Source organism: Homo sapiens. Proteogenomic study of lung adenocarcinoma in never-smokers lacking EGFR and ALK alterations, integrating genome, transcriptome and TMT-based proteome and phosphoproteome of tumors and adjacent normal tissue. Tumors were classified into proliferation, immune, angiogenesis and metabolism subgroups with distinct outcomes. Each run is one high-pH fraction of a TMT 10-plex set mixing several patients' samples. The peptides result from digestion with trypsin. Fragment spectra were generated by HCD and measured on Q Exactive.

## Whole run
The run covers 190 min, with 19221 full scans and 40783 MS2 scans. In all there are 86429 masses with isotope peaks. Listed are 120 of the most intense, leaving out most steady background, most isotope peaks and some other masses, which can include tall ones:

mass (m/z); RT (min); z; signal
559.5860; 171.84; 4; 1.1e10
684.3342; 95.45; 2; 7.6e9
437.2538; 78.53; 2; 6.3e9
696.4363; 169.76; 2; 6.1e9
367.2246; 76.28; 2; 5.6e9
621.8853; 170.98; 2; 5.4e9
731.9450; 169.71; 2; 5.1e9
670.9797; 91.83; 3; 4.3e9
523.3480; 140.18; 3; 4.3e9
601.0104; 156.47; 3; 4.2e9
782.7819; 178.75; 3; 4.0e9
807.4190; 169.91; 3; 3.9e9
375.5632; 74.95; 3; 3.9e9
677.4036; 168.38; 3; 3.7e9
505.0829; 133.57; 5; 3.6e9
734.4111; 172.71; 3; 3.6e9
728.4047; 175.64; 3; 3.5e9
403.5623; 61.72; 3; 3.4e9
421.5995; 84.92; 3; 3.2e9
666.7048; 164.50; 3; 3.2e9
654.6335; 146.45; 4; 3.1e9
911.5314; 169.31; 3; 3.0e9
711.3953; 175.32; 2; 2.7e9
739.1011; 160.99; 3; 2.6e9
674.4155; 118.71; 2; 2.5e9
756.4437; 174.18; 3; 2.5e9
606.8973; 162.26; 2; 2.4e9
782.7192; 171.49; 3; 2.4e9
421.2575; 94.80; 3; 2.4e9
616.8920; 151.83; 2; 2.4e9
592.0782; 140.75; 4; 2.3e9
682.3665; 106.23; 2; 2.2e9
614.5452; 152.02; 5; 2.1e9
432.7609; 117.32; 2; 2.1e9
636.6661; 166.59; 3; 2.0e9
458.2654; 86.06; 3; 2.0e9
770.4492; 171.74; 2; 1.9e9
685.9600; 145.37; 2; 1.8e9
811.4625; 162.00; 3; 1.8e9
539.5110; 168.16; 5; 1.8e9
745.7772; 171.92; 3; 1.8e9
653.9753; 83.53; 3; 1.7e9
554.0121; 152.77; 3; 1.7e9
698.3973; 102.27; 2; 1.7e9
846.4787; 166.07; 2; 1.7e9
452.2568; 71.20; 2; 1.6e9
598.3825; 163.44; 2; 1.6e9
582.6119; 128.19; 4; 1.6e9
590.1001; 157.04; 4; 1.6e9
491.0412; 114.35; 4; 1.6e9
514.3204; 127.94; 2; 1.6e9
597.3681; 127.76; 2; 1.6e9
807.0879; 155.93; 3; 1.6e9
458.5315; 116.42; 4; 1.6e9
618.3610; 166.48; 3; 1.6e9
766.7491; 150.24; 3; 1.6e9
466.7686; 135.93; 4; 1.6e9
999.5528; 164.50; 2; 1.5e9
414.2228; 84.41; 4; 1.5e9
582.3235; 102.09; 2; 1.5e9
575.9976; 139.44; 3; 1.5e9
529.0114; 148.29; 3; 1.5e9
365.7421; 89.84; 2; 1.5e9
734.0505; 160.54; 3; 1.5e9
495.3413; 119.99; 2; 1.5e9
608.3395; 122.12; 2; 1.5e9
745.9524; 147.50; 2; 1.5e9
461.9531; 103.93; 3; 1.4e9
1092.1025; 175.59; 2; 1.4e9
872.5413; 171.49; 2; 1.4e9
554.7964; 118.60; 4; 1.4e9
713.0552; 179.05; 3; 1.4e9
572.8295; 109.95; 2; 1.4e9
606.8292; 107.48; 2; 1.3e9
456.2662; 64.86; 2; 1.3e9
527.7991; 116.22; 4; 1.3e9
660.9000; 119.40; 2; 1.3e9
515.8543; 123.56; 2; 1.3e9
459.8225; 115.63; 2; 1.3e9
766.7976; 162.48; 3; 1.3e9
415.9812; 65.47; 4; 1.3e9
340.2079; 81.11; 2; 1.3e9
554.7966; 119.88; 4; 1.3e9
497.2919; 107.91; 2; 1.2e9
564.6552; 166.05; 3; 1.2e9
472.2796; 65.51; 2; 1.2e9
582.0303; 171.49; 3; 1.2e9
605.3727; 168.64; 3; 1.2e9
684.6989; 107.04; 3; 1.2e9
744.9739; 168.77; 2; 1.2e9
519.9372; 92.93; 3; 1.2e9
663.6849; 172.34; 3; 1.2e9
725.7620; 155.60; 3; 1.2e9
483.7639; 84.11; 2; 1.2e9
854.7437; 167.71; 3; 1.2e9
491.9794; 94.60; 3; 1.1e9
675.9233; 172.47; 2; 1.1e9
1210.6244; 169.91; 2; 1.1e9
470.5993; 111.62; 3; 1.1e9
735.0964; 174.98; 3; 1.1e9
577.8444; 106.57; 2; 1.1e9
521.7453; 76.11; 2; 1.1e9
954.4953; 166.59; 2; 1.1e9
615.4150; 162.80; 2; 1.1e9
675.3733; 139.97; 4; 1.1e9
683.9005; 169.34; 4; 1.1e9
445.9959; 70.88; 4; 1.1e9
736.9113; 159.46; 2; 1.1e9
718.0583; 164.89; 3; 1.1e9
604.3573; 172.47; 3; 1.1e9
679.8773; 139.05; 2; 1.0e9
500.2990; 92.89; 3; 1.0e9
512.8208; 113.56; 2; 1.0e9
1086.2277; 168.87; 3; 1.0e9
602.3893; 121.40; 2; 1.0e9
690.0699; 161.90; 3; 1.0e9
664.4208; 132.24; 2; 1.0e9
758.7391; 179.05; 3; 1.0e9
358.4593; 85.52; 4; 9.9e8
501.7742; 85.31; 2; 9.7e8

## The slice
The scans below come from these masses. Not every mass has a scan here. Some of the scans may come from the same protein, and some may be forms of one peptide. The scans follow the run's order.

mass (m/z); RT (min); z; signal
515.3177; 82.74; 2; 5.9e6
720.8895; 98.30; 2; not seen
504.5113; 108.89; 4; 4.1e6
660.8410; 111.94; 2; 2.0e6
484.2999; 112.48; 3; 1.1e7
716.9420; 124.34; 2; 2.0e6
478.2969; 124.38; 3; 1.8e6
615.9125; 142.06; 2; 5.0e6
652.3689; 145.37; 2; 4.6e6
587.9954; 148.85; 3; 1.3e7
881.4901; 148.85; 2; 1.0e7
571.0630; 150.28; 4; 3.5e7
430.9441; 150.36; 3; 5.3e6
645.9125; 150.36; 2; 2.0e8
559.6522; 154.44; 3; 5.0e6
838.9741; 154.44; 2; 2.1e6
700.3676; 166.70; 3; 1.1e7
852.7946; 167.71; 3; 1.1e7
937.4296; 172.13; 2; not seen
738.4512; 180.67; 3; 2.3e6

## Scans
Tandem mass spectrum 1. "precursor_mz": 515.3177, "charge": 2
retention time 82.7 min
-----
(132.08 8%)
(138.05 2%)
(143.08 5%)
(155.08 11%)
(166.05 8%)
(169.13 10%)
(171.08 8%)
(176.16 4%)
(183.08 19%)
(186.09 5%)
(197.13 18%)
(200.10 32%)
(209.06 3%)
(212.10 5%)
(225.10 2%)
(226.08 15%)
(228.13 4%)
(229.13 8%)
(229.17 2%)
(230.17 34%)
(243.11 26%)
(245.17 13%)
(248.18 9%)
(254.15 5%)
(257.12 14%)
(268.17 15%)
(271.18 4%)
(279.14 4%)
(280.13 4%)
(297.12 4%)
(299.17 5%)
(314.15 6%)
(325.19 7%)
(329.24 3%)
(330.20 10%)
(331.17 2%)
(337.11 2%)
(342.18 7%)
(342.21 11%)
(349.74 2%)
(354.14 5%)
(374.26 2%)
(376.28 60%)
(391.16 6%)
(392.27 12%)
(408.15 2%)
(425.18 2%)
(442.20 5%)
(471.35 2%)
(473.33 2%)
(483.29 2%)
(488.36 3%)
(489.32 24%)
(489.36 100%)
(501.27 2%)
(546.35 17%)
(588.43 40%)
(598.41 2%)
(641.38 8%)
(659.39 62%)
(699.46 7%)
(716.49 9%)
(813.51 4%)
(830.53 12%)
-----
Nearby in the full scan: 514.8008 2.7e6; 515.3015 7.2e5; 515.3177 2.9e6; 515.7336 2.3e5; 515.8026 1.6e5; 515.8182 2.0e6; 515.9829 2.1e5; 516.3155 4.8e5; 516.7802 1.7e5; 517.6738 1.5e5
Best hit: AQNQVLK(+229.16), 99%
Peak annotations: b2-NH3 = 183.08, b2 = 200.10, internal QV = 228.13, whole tag = 230.17, internal QN = 243.11, b3-NH3 = 297.12, b3 = 314.15, internal NQV = 342.18, y1 = 376.28, b4-NH3 = 425.18, b4 = 442.20, y2-H2O = 471.35, y2 = 489.36, y3 = 588.43, y4-NH3 = 699.46, y4 = 716.49, y5-NH3 = 813.51, y5 = 830.53

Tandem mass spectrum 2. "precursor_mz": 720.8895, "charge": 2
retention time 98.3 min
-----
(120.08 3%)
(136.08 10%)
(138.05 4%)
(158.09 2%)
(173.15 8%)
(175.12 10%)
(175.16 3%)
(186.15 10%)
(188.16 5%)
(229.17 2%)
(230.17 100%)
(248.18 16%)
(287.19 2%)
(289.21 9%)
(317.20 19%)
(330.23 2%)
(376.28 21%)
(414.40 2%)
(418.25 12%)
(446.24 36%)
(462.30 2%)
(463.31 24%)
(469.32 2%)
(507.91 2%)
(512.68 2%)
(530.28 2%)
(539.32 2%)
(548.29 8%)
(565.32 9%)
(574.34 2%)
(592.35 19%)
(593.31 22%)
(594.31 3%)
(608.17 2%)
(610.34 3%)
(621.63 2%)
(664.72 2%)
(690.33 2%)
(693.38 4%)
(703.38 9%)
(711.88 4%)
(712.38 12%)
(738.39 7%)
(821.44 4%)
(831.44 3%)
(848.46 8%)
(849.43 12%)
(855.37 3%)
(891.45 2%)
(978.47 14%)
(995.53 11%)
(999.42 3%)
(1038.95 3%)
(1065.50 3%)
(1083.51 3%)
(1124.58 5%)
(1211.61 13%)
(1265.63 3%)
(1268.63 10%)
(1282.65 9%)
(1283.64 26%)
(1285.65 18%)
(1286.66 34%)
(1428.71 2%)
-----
Best hit: (+229.16)-SEFQQESK(+229.16), 98%
Peak annotations: immonium F = 120.08, whole tag = 230.17, a1 = 289.21, b1 = 317.20, y1 = 376.28, a2 = 418.25, b2 = 446.24, y2 = 463.31, a3 = 565.32, y3-H2O = 574.34, y3 = 592.35, b3 = 593.31, y4-NH3 = 703.38, parent-H2O++ = 711.88, parent-NH3++ = 712.38, a5 = 821.44, y5 = 848.46, b5 = 849.43, b6 = 978.47, y6 = 995.53, b7 = 1065.50, y7 = 1124.58

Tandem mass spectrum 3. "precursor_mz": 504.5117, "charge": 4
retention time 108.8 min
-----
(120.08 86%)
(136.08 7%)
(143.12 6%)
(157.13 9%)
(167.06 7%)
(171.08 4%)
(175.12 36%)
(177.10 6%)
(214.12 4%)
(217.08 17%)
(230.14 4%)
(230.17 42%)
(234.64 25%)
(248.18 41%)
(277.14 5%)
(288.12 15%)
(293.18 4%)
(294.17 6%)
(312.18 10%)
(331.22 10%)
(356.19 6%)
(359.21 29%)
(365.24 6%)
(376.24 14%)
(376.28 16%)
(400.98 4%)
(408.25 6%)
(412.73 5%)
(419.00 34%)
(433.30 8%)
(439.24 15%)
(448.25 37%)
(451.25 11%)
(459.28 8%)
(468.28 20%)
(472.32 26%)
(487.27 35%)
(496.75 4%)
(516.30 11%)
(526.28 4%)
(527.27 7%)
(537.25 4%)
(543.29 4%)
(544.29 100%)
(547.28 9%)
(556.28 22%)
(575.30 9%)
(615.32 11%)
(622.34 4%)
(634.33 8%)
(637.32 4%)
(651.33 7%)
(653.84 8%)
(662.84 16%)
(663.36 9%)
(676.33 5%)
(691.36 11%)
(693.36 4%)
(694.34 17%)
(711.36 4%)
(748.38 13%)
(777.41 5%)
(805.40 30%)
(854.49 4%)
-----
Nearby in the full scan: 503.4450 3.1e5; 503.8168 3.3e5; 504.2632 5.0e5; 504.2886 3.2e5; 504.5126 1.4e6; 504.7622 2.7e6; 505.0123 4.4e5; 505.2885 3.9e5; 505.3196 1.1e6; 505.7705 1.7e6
Best hit: (+229.16)-EQGFGGVTDAIGADHRR, 99%
Peak annotations: immonium F = 120.08, y1 = 175.12, internal GGV = 214.12, internal TD = 217.08, whole tag = 230.17, y3++ = 234.64, internal TDA = 288.12, internal HR = 294.17, y2 = 331.22, y6++ = 356.19, b1 = 359.21, y7++ = 412.73, y8-H2O++ = 439.24, y8++ = 448.25, y3-NH3 = 451.25, a2 = 459.28, y3 = 468.28, b2 = 487.27, y9-H2O++ = 496.75, a3 = 516.30, b3-H2O = 526.28, b3-NH3 = 527.27, b3 = 544.29, y10-H2O++ = 547.28, y10++ = 556.28, y12++ = 634.33, y5-NH3 = 637.32, y13-H2O++ = 653.84, y13++ = 662.84, a4 = 663.36, b4 = 691.36, y6-H2O = 693.36, y6-NH3 = 694.34, y6 = 711.36, b5 = 748.38, a6 = 777.41, b6 = 805.40

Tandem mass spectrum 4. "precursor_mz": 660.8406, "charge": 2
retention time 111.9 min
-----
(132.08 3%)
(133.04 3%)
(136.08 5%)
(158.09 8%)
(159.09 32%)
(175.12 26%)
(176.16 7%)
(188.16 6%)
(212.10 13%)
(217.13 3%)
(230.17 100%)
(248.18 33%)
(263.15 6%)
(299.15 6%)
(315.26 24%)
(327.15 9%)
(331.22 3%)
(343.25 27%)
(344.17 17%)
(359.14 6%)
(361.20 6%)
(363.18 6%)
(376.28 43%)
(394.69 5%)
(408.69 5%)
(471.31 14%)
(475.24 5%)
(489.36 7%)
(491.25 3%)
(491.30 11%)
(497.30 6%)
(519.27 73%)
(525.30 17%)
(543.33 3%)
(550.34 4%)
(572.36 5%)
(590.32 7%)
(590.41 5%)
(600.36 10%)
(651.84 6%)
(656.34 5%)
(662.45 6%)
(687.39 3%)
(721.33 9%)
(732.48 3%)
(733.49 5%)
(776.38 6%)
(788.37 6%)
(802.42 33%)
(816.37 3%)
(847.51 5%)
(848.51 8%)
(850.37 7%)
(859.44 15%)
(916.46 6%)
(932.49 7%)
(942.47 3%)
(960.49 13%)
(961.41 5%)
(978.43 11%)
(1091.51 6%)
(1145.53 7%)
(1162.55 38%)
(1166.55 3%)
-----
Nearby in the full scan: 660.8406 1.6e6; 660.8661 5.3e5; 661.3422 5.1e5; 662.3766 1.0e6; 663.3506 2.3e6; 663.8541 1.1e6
Best hit: (+229.16)-IQESN(+0.98)GTWR, 99%
Peak annotations: y1-NH3 = 158.09, immonium W = 159.09, y1 = 175.12, whole tag = 230.17, a1 = 315.26, b1 = 343.25, y2-NH3 = 344.17, y2 = 361.20, b2 = 471.31, y4 = 519.27, a3 = 572.36, b3 = 600.36, parent-H2O++ = 651.84, b4 = 687.39, y6 = 721.33, b5 = 802.42, y7 = 850.37, b6 = 859.44, a7 = 932.49, b7-H2O = 942.47, b7 = 960.49, y8-NH3 = 961.41, y8 = 978.43

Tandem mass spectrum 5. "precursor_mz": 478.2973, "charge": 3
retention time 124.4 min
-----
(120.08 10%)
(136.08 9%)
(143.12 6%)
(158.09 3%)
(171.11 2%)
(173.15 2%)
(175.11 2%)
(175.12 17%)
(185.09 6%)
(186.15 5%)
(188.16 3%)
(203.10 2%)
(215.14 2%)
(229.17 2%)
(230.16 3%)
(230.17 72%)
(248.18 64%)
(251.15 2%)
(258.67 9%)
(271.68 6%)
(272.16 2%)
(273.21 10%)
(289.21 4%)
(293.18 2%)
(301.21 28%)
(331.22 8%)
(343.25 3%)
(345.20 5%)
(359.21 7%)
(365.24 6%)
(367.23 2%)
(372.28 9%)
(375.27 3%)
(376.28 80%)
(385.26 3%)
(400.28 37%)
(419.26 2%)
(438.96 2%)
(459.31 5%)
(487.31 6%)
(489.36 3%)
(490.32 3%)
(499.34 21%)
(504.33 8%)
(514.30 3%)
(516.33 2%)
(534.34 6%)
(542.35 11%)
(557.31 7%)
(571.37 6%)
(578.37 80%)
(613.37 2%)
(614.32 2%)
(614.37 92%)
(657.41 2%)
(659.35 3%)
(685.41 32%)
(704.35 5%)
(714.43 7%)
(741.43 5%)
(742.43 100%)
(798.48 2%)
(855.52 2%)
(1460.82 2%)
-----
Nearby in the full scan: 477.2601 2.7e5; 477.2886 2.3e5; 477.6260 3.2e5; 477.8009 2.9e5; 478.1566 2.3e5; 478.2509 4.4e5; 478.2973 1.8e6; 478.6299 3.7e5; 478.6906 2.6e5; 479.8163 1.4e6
Best hit: (+229.16)-AVVDAGITTK(+229.16), 99%
Peak annotations: internal GI-CO = 143.12, internal GI = 171.11, internal TT-CO = 175.11, internal TT-H2O = 185.09, internal TT = 203.10, internal IT = 215.14, y2-H2O++ = 230.16, whole tag = 230.17, internal GIT = 272.16, a1 = 273.21, b1 = 301.21, a2 = 372.28, y1 = 376.28, b2 = 400.28, y2-H2O = 459.31, b3 = 499.34, y3 = 578.37, b4 = 614.37, a5 = 657.41, b5 = 685.41, a6 = 714.43, b6 = 742.43, b7 = 855.52

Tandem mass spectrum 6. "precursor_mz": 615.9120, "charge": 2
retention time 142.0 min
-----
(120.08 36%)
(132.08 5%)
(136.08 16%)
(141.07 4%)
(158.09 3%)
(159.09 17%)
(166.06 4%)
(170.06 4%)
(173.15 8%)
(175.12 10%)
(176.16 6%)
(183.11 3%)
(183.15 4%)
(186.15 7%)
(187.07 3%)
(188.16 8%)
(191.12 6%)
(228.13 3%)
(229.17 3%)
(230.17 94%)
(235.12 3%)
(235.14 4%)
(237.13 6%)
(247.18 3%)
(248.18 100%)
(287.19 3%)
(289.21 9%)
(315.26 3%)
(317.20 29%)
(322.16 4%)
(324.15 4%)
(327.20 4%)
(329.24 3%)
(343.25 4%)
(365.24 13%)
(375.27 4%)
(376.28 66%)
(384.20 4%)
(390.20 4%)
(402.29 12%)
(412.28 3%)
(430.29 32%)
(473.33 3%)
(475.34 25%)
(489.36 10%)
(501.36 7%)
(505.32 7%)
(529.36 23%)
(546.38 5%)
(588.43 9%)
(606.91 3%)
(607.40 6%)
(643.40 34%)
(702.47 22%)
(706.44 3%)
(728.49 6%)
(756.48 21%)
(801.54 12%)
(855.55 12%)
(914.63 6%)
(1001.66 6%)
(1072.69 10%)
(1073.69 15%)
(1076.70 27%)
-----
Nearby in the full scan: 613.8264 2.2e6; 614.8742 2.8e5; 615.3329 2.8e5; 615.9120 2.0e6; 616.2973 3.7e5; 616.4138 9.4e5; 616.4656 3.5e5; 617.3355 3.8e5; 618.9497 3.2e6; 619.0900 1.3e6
Best hit: (+229.16)-SLVNIVK(+229.16), 99%
Peak annotations: whole tag = 230.17, a1 = 289.21, b1 = 317.20, internal LVN = 327.20, y1 = 376.28, a2 = 402.29, b2-H2O = 412.28, b2 = 430.29, y2 = 475.34, a3 = 501.36, b3 = 529.36, y3 = 588.43, parent-H2O++ = 606.91, parent-NH3++ = 607.40, b4 = 643.40, y4 = 702.47, a5 = 728.49, b5 = 756.48, y5 = 801.54, b6 = 855.55, y6 = 914.63

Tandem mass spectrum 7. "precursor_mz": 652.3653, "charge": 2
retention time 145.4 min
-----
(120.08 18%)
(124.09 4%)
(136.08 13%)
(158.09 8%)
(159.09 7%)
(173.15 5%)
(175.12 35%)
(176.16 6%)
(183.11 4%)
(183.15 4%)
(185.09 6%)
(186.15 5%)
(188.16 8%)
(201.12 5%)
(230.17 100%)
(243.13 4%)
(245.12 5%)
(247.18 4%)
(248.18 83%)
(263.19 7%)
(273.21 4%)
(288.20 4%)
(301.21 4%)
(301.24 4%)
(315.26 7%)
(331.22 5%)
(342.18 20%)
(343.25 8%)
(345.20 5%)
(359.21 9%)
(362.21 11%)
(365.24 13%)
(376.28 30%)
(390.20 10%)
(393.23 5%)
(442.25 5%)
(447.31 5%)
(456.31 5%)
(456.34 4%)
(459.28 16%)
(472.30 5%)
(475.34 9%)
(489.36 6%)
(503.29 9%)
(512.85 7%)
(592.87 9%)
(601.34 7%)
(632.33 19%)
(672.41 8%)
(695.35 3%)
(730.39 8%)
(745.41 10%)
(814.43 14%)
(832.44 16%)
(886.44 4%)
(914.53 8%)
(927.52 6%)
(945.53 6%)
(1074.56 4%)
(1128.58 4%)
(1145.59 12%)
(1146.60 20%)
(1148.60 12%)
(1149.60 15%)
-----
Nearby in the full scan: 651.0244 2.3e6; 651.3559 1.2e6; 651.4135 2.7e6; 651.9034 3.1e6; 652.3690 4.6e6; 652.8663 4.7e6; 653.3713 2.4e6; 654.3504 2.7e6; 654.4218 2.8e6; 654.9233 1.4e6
Best hit: (+229.16)-C(+57.02)LELSLPSR, 99%
Peak annotations: y1-NH3 = 158.09, y1 = 175.12, whole tag = 230.17, y2-NH3 = 245.12, y3-NH3 = 342.18, y3 = 359.21, a1 = 362.21, b1 = 390.20, y4 = 472.30, b2 = 503.29, b3 = 632.33, y6 = 672.41, b4 = 745.41, b5-H2O = 814.43, b5 = 832.44, y8 = 914.53, b6-H2O = 927.52, b6 = 945.53

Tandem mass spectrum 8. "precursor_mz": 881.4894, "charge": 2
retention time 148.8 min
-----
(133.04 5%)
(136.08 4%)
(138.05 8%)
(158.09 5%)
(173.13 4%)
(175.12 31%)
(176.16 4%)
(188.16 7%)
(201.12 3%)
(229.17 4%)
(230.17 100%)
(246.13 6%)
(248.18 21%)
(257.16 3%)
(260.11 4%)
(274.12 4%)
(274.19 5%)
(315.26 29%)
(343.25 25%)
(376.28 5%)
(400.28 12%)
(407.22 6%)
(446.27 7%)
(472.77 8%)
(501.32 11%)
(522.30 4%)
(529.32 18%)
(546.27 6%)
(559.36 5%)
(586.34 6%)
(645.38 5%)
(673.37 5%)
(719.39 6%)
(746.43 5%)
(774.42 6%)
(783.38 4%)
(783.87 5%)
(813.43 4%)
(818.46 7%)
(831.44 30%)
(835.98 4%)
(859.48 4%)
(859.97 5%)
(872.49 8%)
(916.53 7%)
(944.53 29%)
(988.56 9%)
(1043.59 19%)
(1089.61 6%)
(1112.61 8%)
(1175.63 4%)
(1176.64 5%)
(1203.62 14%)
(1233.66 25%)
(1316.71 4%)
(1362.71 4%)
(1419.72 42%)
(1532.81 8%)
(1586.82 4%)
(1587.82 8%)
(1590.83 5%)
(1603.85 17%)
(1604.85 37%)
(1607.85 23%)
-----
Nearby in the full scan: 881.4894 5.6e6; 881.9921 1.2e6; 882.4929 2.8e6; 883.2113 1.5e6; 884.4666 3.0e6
Best hit: (+229.16)-IGEGSTGIVC(+57.02)IATVR, 99%
Peak annotations: immonium C(cam) = 133.04, y1-NH3 = 158.09, internal TV-CO = 173.13, y1 = 175.12, internal TV = 201.12, whole tag = 230.17, internal C(+57.02)I-CO = 246.13, y2-NH3 = 257.16, internal VC(+57.02) = 260.11, internal C(+57.02)I = 274.12, y2 = 274.19, a1 = 315.26, b1 = 343.25, b2 = 400.28, y4 = 446.27, a3 = 501.32, b3 = 529.32, y5 = 559.36, b4 = 586.34, a5 = 645.38, b5 = 673.37, y6 = 719.39, a6 = 746.43, b6 = 774.42, b7-H2O = 813.43, y7 = 818.46, b7 = 831.44, parent-H2O++ = 872.49, a8 = 916.53, b8 = 944.53, y9 = 988.56, b9 = 1043.59, y10 = 1089.61, a10 = 1175.63, y11 = 1176.64, b10 = 1203.62, y12 = 1233.66, b11 = 1316.71, y13 = 1362.71, y14 = 1419.72

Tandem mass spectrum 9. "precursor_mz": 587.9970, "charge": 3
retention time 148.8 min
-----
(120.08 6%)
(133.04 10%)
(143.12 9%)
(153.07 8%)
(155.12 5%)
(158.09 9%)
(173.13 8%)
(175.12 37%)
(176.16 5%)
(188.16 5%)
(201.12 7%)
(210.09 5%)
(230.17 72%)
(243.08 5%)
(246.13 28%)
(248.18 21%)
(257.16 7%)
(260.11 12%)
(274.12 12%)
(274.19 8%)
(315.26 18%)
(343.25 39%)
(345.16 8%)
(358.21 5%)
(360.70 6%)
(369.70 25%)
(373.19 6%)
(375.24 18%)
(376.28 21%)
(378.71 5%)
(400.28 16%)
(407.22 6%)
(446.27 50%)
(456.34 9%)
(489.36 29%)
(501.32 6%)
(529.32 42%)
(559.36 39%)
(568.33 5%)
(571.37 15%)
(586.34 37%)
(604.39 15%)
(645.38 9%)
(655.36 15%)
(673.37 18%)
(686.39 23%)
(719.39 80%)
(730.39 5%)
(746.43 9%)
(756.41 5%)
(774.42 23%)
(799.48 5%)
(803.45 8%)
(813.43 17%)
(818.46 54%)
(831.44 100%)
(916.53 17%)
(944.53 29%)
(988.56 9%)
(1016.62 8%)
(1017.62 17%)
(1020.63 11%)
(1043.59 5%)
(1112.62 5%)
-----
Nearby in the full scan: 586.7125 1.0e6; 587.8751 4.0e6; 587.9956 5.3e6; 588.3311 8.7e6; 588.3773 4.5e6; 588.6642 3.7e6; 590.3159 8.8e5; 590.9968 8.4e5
The same neutral mass as scan 8, at another charge and at about the same time. Shared peaks include scan 8's b9, y1, y2, y4, y5, y6, y7 and y9.
Best hit: (+229.16)-IGEGSTGIVC(+57.02)IATVR, 99%
Peak annotations: immonium C(cam) = 133.04, y1-NH3 = 158.09, internal TV-CO = 173.13, y1 = 175.12, internal TV = 201.12, whole tag = 230.17, internal C(+57.02)I-CO = 246.13, y2-NH3 = 257.16, internal VC(+57.02) = 260.11, internal C(+57.02)I = 274.12, y2 = 274.19, a1 = 315.26, b1 = 343.25, internal C(+57.02)IA = 345.16, y3-NH3 = 358.21, internal IVC(+57.02) = 373.19, y3 = 375.24, b2 = 400.28, y4 = 446.27, a3 = 501.32, b3 = 529.32, y5 = 559.36, b4-H2O = 568.33, b4 = 586.34, a5 = 645.38, b5-H2O = 655.36, b5 = 673.37, y6 = 719.39, a6 = 746.43, b6-H2O = 756.41, b6 = 774.42, a7 = 803.45, b7-H2O = 813.43, y7 = 818.46, b7 = 831.44, a8 = 916.53, b8 = 944.53, y9 = 988.56, b9 = 1043.59

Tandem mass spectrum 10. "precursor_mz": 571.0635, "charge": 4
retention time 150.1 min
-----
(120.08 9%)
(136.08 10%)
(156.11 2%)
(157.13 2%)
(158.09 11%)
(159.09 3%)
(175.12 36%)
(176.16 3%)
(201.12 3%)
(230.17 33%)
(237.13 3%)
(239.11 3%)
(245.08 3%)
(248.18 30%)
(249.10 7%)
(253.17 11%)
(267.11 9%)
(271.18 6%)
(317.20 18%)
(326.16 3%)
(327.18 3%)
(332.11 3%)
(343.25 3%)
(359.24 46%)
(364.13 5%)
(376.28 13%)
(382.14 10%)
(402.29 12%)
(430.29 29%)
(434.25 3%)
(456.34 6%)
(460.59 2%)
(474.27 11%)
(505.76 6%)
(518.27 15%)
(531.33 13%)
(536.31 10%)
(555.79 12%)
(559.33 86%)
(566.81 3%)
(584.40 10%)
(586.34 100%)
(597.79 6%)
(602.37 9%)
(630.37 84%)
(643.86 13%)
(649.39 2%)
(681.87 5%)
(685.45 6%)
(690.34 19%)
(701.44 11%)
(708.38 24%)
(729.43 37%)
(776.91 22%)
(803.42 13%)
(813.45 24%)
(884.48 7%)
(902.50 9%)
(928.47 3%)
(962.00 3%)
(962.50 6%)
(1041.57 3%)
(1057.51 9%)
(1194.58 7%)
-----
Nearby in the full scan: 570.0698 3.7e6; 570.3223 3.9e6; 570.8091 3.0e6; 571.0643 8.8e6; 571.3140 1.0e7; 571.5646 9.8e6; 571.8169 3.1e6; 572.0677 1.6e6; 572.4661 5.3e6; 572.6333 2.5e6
Best hit: (+229.16)-SIEAVHEDIRVLSEDAIR, 99%
Peak annotations: y1-NH3 = 158.09, y1 = 175.12, internal LS = 201.12, whole tag = 230.17, internal VH = 237.13, internal HE-CO = 239.11, internal ED = 245.08, internal HE-H2O = 249.10, internal HE = 267.11, y2-NH3 = 271.18, b1 = 317.20, internal SED = 332.11, y3 = 359.24, internal HED-H2O = 364.13, internal HED = 382.14, a2 = 402.29, b2 = 430.29, b10+++ = 460.59, y4 = 474.27, y13+++ = 518.27, a3 = 531.33, b8++ = 555.79, b3 = 559.33, parent-NH3++++ = 566.81, y10++ = 586.34, a4 = 602.37, b4 = 630.37, y11++ = 643.86, b10-NH3++ = 681.87, y6 = 690.34, a5 = 701.44, y12++ = 708.38, b5 = 729.43, y13++ = 776.91, y7 = 803.42, y8-H2O = 884.48, y8 = 902.50, b15++ = 962.00, b15++ M+1 = 962.50, y9-NH3 = 1041.57

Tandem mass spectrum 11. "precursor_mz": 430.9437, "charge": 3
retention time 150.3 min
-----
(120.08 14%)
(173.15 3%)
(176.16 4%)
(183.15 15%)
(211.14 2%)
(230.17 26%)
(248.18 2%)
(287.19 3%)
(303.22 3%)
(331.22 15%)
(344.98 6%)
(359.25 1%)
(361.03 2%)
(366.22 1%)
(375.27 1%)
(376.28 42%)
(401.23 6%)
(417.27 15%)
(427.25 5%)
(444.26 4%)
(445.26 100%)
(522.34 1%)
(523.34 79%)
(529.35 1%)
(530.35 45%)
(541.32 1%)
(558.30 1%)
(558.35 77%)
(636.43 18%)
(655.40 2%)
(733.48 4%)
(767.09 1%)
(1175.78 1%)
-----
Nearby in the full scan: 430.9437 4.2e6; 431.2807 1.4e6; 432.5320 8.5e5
Best hit: (+229.16)-TNLPIFK(+229.16), 99%
Peak annotations: immonium F = 120.08, internal LP-CO = 183.15, internal LP = 211.14, whole tag = 230.17, a1 = 303.22, b1 = 331.22, y1-NH3 = 359.25, y1 = 376.28, a2 = 417.27, b2-H2O = 427.25, b2 = 445.26, y2 = 523.34, a3 = 530.35, b3-NH3 = 541.32, b3 = 558.35, y3 = 636.43, b4 = 655.40, y4 = 733.48

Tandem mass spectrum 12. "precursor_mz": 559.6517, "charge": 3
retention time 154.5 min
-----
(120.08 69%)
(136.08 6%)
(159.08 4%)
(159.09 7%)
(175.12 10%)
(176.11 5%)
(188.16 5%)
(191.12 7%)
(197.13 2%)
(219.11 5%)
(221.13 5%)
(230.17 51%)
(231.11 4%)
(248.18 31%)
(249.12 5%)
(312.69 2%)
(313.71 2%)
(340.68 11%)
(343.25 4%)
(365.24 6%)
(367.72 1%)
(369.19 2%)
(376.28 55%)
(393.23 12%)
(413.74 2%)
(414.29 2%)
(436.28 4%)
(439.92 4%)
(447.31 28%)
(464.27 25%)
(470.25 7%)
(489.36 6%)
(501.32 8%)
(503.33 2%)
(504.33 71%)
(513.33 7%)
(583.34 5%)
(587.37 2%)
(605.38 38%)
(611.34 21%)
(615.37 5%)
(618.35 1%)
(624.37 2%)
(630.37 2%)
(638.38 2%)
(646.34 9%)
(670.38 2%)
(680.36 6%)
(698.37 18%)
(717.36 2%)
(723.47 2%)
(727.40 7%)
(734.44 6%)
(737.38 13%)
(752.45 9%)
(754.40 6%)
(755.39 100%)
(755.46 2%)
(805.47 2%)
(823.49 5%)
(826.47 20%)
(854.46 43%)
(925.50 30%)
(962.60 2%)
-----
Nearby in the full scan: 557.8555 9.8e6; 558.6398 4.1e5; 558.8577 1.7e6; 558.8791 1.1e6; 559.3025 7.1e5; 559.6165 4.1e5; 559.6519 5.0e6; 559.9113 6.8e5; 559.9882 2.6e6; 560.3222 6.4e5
Best hit: (+229.16)-YAFSGVAFTGAK(+229.16), 99%
Peak annotations: immonium F = 120.08, immonium Y = 136.08, internal TG = 159.08, internal AF-CO = 191.12, internal AF = 219.11, internal FT-CO = 221.13, whole tag = 230.17, internal FT-H2O = 231.11, internal FT = 249.12, a1 = 365.24, y5-H2O++ = 367.72, y1 = 376.28, b1 = 393.23, a2 = 436.28, y2 = 447.31, b2 = 464.27, y3 = 504.33, a3 = 583.34, y4-H2O = 587.37, y4 = 605.38, b3 = 611.34, a4 = 670.38, b4-H2O = 680.36, b4 = 698.37, a5 = 727.40, y5-H2O = 734.44, b5-H2O = 737.38, y5 = 752.45, b5 = 755.39, y6-H2O = 805.47, y6 = 823.49, a6 = 826.47, b6 = 854.46, b7 = 925.50

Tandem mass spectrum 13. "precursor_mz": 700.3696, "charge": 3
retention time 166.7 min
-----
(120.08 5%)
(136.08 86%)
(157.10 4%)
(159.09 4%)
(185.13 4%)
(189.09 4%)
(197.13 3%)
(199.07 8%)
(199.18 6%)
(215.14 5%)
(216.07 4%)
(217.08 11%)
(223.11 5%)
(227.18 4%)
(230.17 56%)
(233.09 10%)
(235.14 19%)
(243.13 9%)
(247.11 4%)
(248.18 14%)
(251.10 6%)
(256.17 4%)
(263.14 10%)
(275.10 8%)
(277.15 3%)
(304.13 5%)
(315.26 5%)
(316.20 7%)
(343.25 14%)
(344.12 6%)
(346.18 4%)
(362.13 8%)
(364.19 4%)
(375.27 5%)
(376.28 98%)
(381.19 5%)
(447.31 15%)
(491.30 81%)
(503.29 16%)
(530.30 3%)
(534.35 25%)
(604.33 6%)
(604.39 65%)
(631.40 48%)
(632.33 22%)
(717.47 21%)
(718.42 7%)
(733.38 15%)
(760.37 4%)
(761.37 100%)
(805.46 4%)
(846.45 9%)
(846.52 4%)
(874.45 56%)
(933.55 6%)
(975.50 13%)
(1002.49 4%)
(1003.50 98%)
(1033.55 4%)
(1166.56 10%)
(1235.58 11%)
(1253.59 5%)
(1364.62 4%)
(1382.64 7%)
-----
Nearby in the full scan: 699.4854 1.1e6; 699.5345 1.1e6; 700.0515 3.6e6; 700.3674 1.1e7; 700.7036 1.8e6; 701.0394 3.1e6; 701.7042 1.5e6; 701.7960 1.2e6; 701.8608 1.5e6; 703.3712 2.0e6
Best hit: (+229.16)-LC(+57.02)EELEYSELLDK(+229.16), 99%
Peak annotations: immonium Y = 136.08, internal SE-CO = 189.09, internal SE-H2O = 199.07, internal LL-CO = 199.18, internal EL-CO = 215.14, internal SE = 217.08, internal YS-CO = 223.11, internal LL = 227.18, whole tag = 230.17, internal YS-H2O = 233.09, internal EL = 243.13, internal YS = 251.10, a1 = 315.26, b1 = 343.25, y1 = 376.28, y2 = 491.30, b2 = 503.29, a3 = 604.33, y3 = 604.39, b3 = 632.33, y4 = 717.47, a4 = 733.38, b4 = 761.37, y5 = 846.52, b5 = 874.45, y6 = 933.55, a6 = 975.50, b6 = 1003.50, b7 = 1166.56, b8-H2O = 1235.58, b8 = 1253.59, b9-H2O = 1364.62, b9 = 1382.64

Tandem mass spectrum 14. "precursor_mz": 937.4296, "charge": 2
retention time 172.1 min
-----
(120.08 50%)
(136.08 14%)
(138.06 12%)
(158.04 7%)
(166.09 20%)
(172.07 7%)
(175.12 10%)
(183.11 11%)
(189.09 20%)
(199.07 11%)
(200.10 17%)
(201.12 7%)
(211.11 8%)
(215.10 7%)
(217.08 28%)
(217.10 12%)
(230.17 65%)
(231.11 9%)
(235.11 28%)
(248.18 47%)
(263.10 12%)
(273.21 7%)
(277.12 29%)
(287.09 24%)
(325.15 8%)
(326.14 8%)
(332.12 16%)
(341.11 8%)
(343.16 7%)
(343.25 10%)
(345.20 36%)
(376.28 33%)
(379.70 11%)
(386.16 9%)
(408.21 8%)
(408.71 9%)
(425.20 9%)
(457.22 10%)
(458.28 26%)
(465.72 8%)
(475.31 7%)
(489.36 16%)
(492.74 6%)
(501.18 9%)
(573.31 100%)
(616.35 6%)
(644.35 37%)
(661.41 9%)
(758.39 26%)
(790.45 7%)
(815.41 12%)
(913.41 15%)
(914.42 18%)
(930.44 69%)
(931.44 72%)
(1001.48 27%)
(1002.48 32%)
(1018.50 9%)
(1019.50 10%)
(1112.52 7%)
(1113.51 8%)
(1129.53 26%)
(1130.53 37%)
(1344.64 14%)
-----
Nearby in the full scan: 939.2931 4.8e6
Best hit: not identified

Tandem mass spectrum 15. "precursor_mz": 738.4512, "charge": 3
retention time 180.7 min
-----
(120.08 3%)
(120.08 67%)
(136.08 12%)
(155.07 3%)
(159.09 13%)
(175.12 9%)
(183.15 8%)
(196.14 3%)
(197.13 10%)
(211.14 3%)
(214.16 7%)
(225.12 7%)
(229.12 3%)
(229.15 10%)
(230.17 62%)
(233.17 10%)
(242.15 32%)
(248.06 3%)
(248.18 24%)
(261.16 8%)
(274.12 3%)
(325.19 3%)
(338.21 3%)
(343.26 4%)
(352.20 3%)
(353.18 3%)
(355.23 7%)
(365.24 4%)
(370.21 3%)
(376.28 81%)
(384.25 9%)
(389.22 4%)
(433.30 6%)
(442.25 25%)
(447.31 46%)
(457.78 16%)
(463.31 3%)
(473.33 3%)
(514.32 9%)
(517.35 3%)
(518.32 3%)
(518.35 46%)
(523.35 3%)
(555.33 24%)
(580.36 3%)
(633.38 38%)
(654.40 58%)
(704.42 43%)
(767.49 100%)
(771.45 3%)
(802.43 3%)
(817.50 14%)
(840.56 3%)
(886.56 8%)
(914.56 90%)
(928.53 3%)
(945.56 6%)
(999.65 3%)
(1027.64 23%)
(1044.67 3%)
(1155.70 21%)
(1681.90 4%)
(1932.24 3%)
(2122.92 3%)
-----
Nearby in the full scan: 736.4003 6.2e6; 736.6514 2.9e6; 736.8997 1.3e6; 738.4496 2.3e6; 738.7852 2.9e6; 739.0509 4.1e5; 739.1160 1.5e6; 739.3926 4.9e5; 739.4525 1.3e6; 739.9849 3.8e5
Best hit: (+229.16)-PDLVLFLQLQLADAAK(+229.16), 99%
Peak annotations: immonium F = 120.08, internal LQ-CO = 214.16, internal DL = 229.12, whole tag = 230.17, internal LF-CO = 233.17, internal LQ = 242.15, internal LF = 261.16, internal LQL = 355.23, internal QLQ = 370.21, y1 = 376.28, internal FLQ = 389.22, b2 = 442.25, y2 = 447.31, y3 = 518.35, b3 = 555.33, y4 = 633.38, b4 = 654.40, y5 = 704.42, b5 = 767.49, y6 = 817.50, a6 = 886.56, b6 = 914.56, y7-NH3 = 928.53, y7 = 945.56, b7 = 1027.64, b8 = 1155.70

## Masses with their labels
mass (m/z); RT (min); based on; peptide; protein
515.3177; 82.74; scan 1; AQNQVLK(+229.16); PPP1R21
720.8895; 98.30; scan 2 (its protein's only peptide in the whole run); (+229.16)-SEFQQESK(+229.16); FAM76B (rests on one peptide)
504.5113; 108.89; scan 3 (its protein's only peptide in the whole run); (+229.16)-EQGFGGVTDAIGADHRR; DHODH (rests on one peptide)
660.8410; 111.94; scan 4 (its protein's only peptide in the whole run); (+229.16)-IQESN(+0.98)GTWR; SYTL4 (rests on one peptide)
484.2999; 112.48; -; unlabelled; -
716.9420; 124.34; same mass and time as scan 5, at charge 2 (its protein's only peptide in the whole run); (+229.16)-AVVDAGITTK(+229.16); PALS2 (rests on one peptide)
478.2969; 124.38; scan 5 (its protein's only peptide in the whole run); (+229.16)-AVVDAGITTK(+229.16); PALS2 (rests on one peptide)
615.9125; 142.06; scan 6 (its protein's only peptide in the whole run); (+229.16)-SLVNIVK(+229.16); FASTKD5 (rests on one peptide)
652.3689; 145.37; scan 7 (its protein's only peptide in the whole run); (+229.16)-C(+57.02)LELSLPSR; TYK2 (rests on one peptide)
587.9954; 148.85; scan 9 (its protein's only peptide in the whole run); (+229.16)-IGEGSTGIVC(+57.02)IATVR; PAK4 (rests on one peptide)
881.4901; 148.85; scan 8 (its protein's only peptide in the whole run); (+229.16)-IGEGSTGIVC(+57.02)IATVR; PAK4 (rests on one peptide)
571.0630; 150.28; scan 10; (+229.16)-SIEAVHEDIRVLSEDAIR; DTYMK
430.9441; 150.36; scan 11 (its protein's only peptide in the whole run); (+229.16)-TNLPIFK(+229.16); SNX3 (or a close relative) (rests on one peptide)
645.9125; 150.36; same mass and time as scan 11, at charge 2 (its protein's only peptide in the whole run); (+229.16)-TNLPIFK(+229.16); SNX3 (or a close relative) (rests on one peptide)
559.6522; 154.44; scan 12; (+229.16)-YAFSGVAFTGAK(+229.16); DTYMK
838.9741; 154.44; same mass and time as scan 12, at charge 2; (+229.16)-YAFSGVAFTGAK(+229.16); DTYMK
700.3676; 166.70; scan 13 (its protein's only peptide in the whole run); (+229.16)-LC(+57.02)EELEYSELLDK(+229.16); OSBPL3 (or a close relative) (rests on one peptide)
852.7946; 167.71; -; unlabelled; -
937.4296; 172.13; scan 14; unlabelled; -
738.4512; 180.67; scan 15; (+229.16)-PDLVLFLQLQLADAAK(+229.16); DTYMK

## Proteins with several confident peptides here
- Scans 10, 12 and 15: 3 peptides of Thymidylate kinase (DTYMK, P23919). These scans cover residues 98-109, 127-142 and 183-200 of its 212 residues.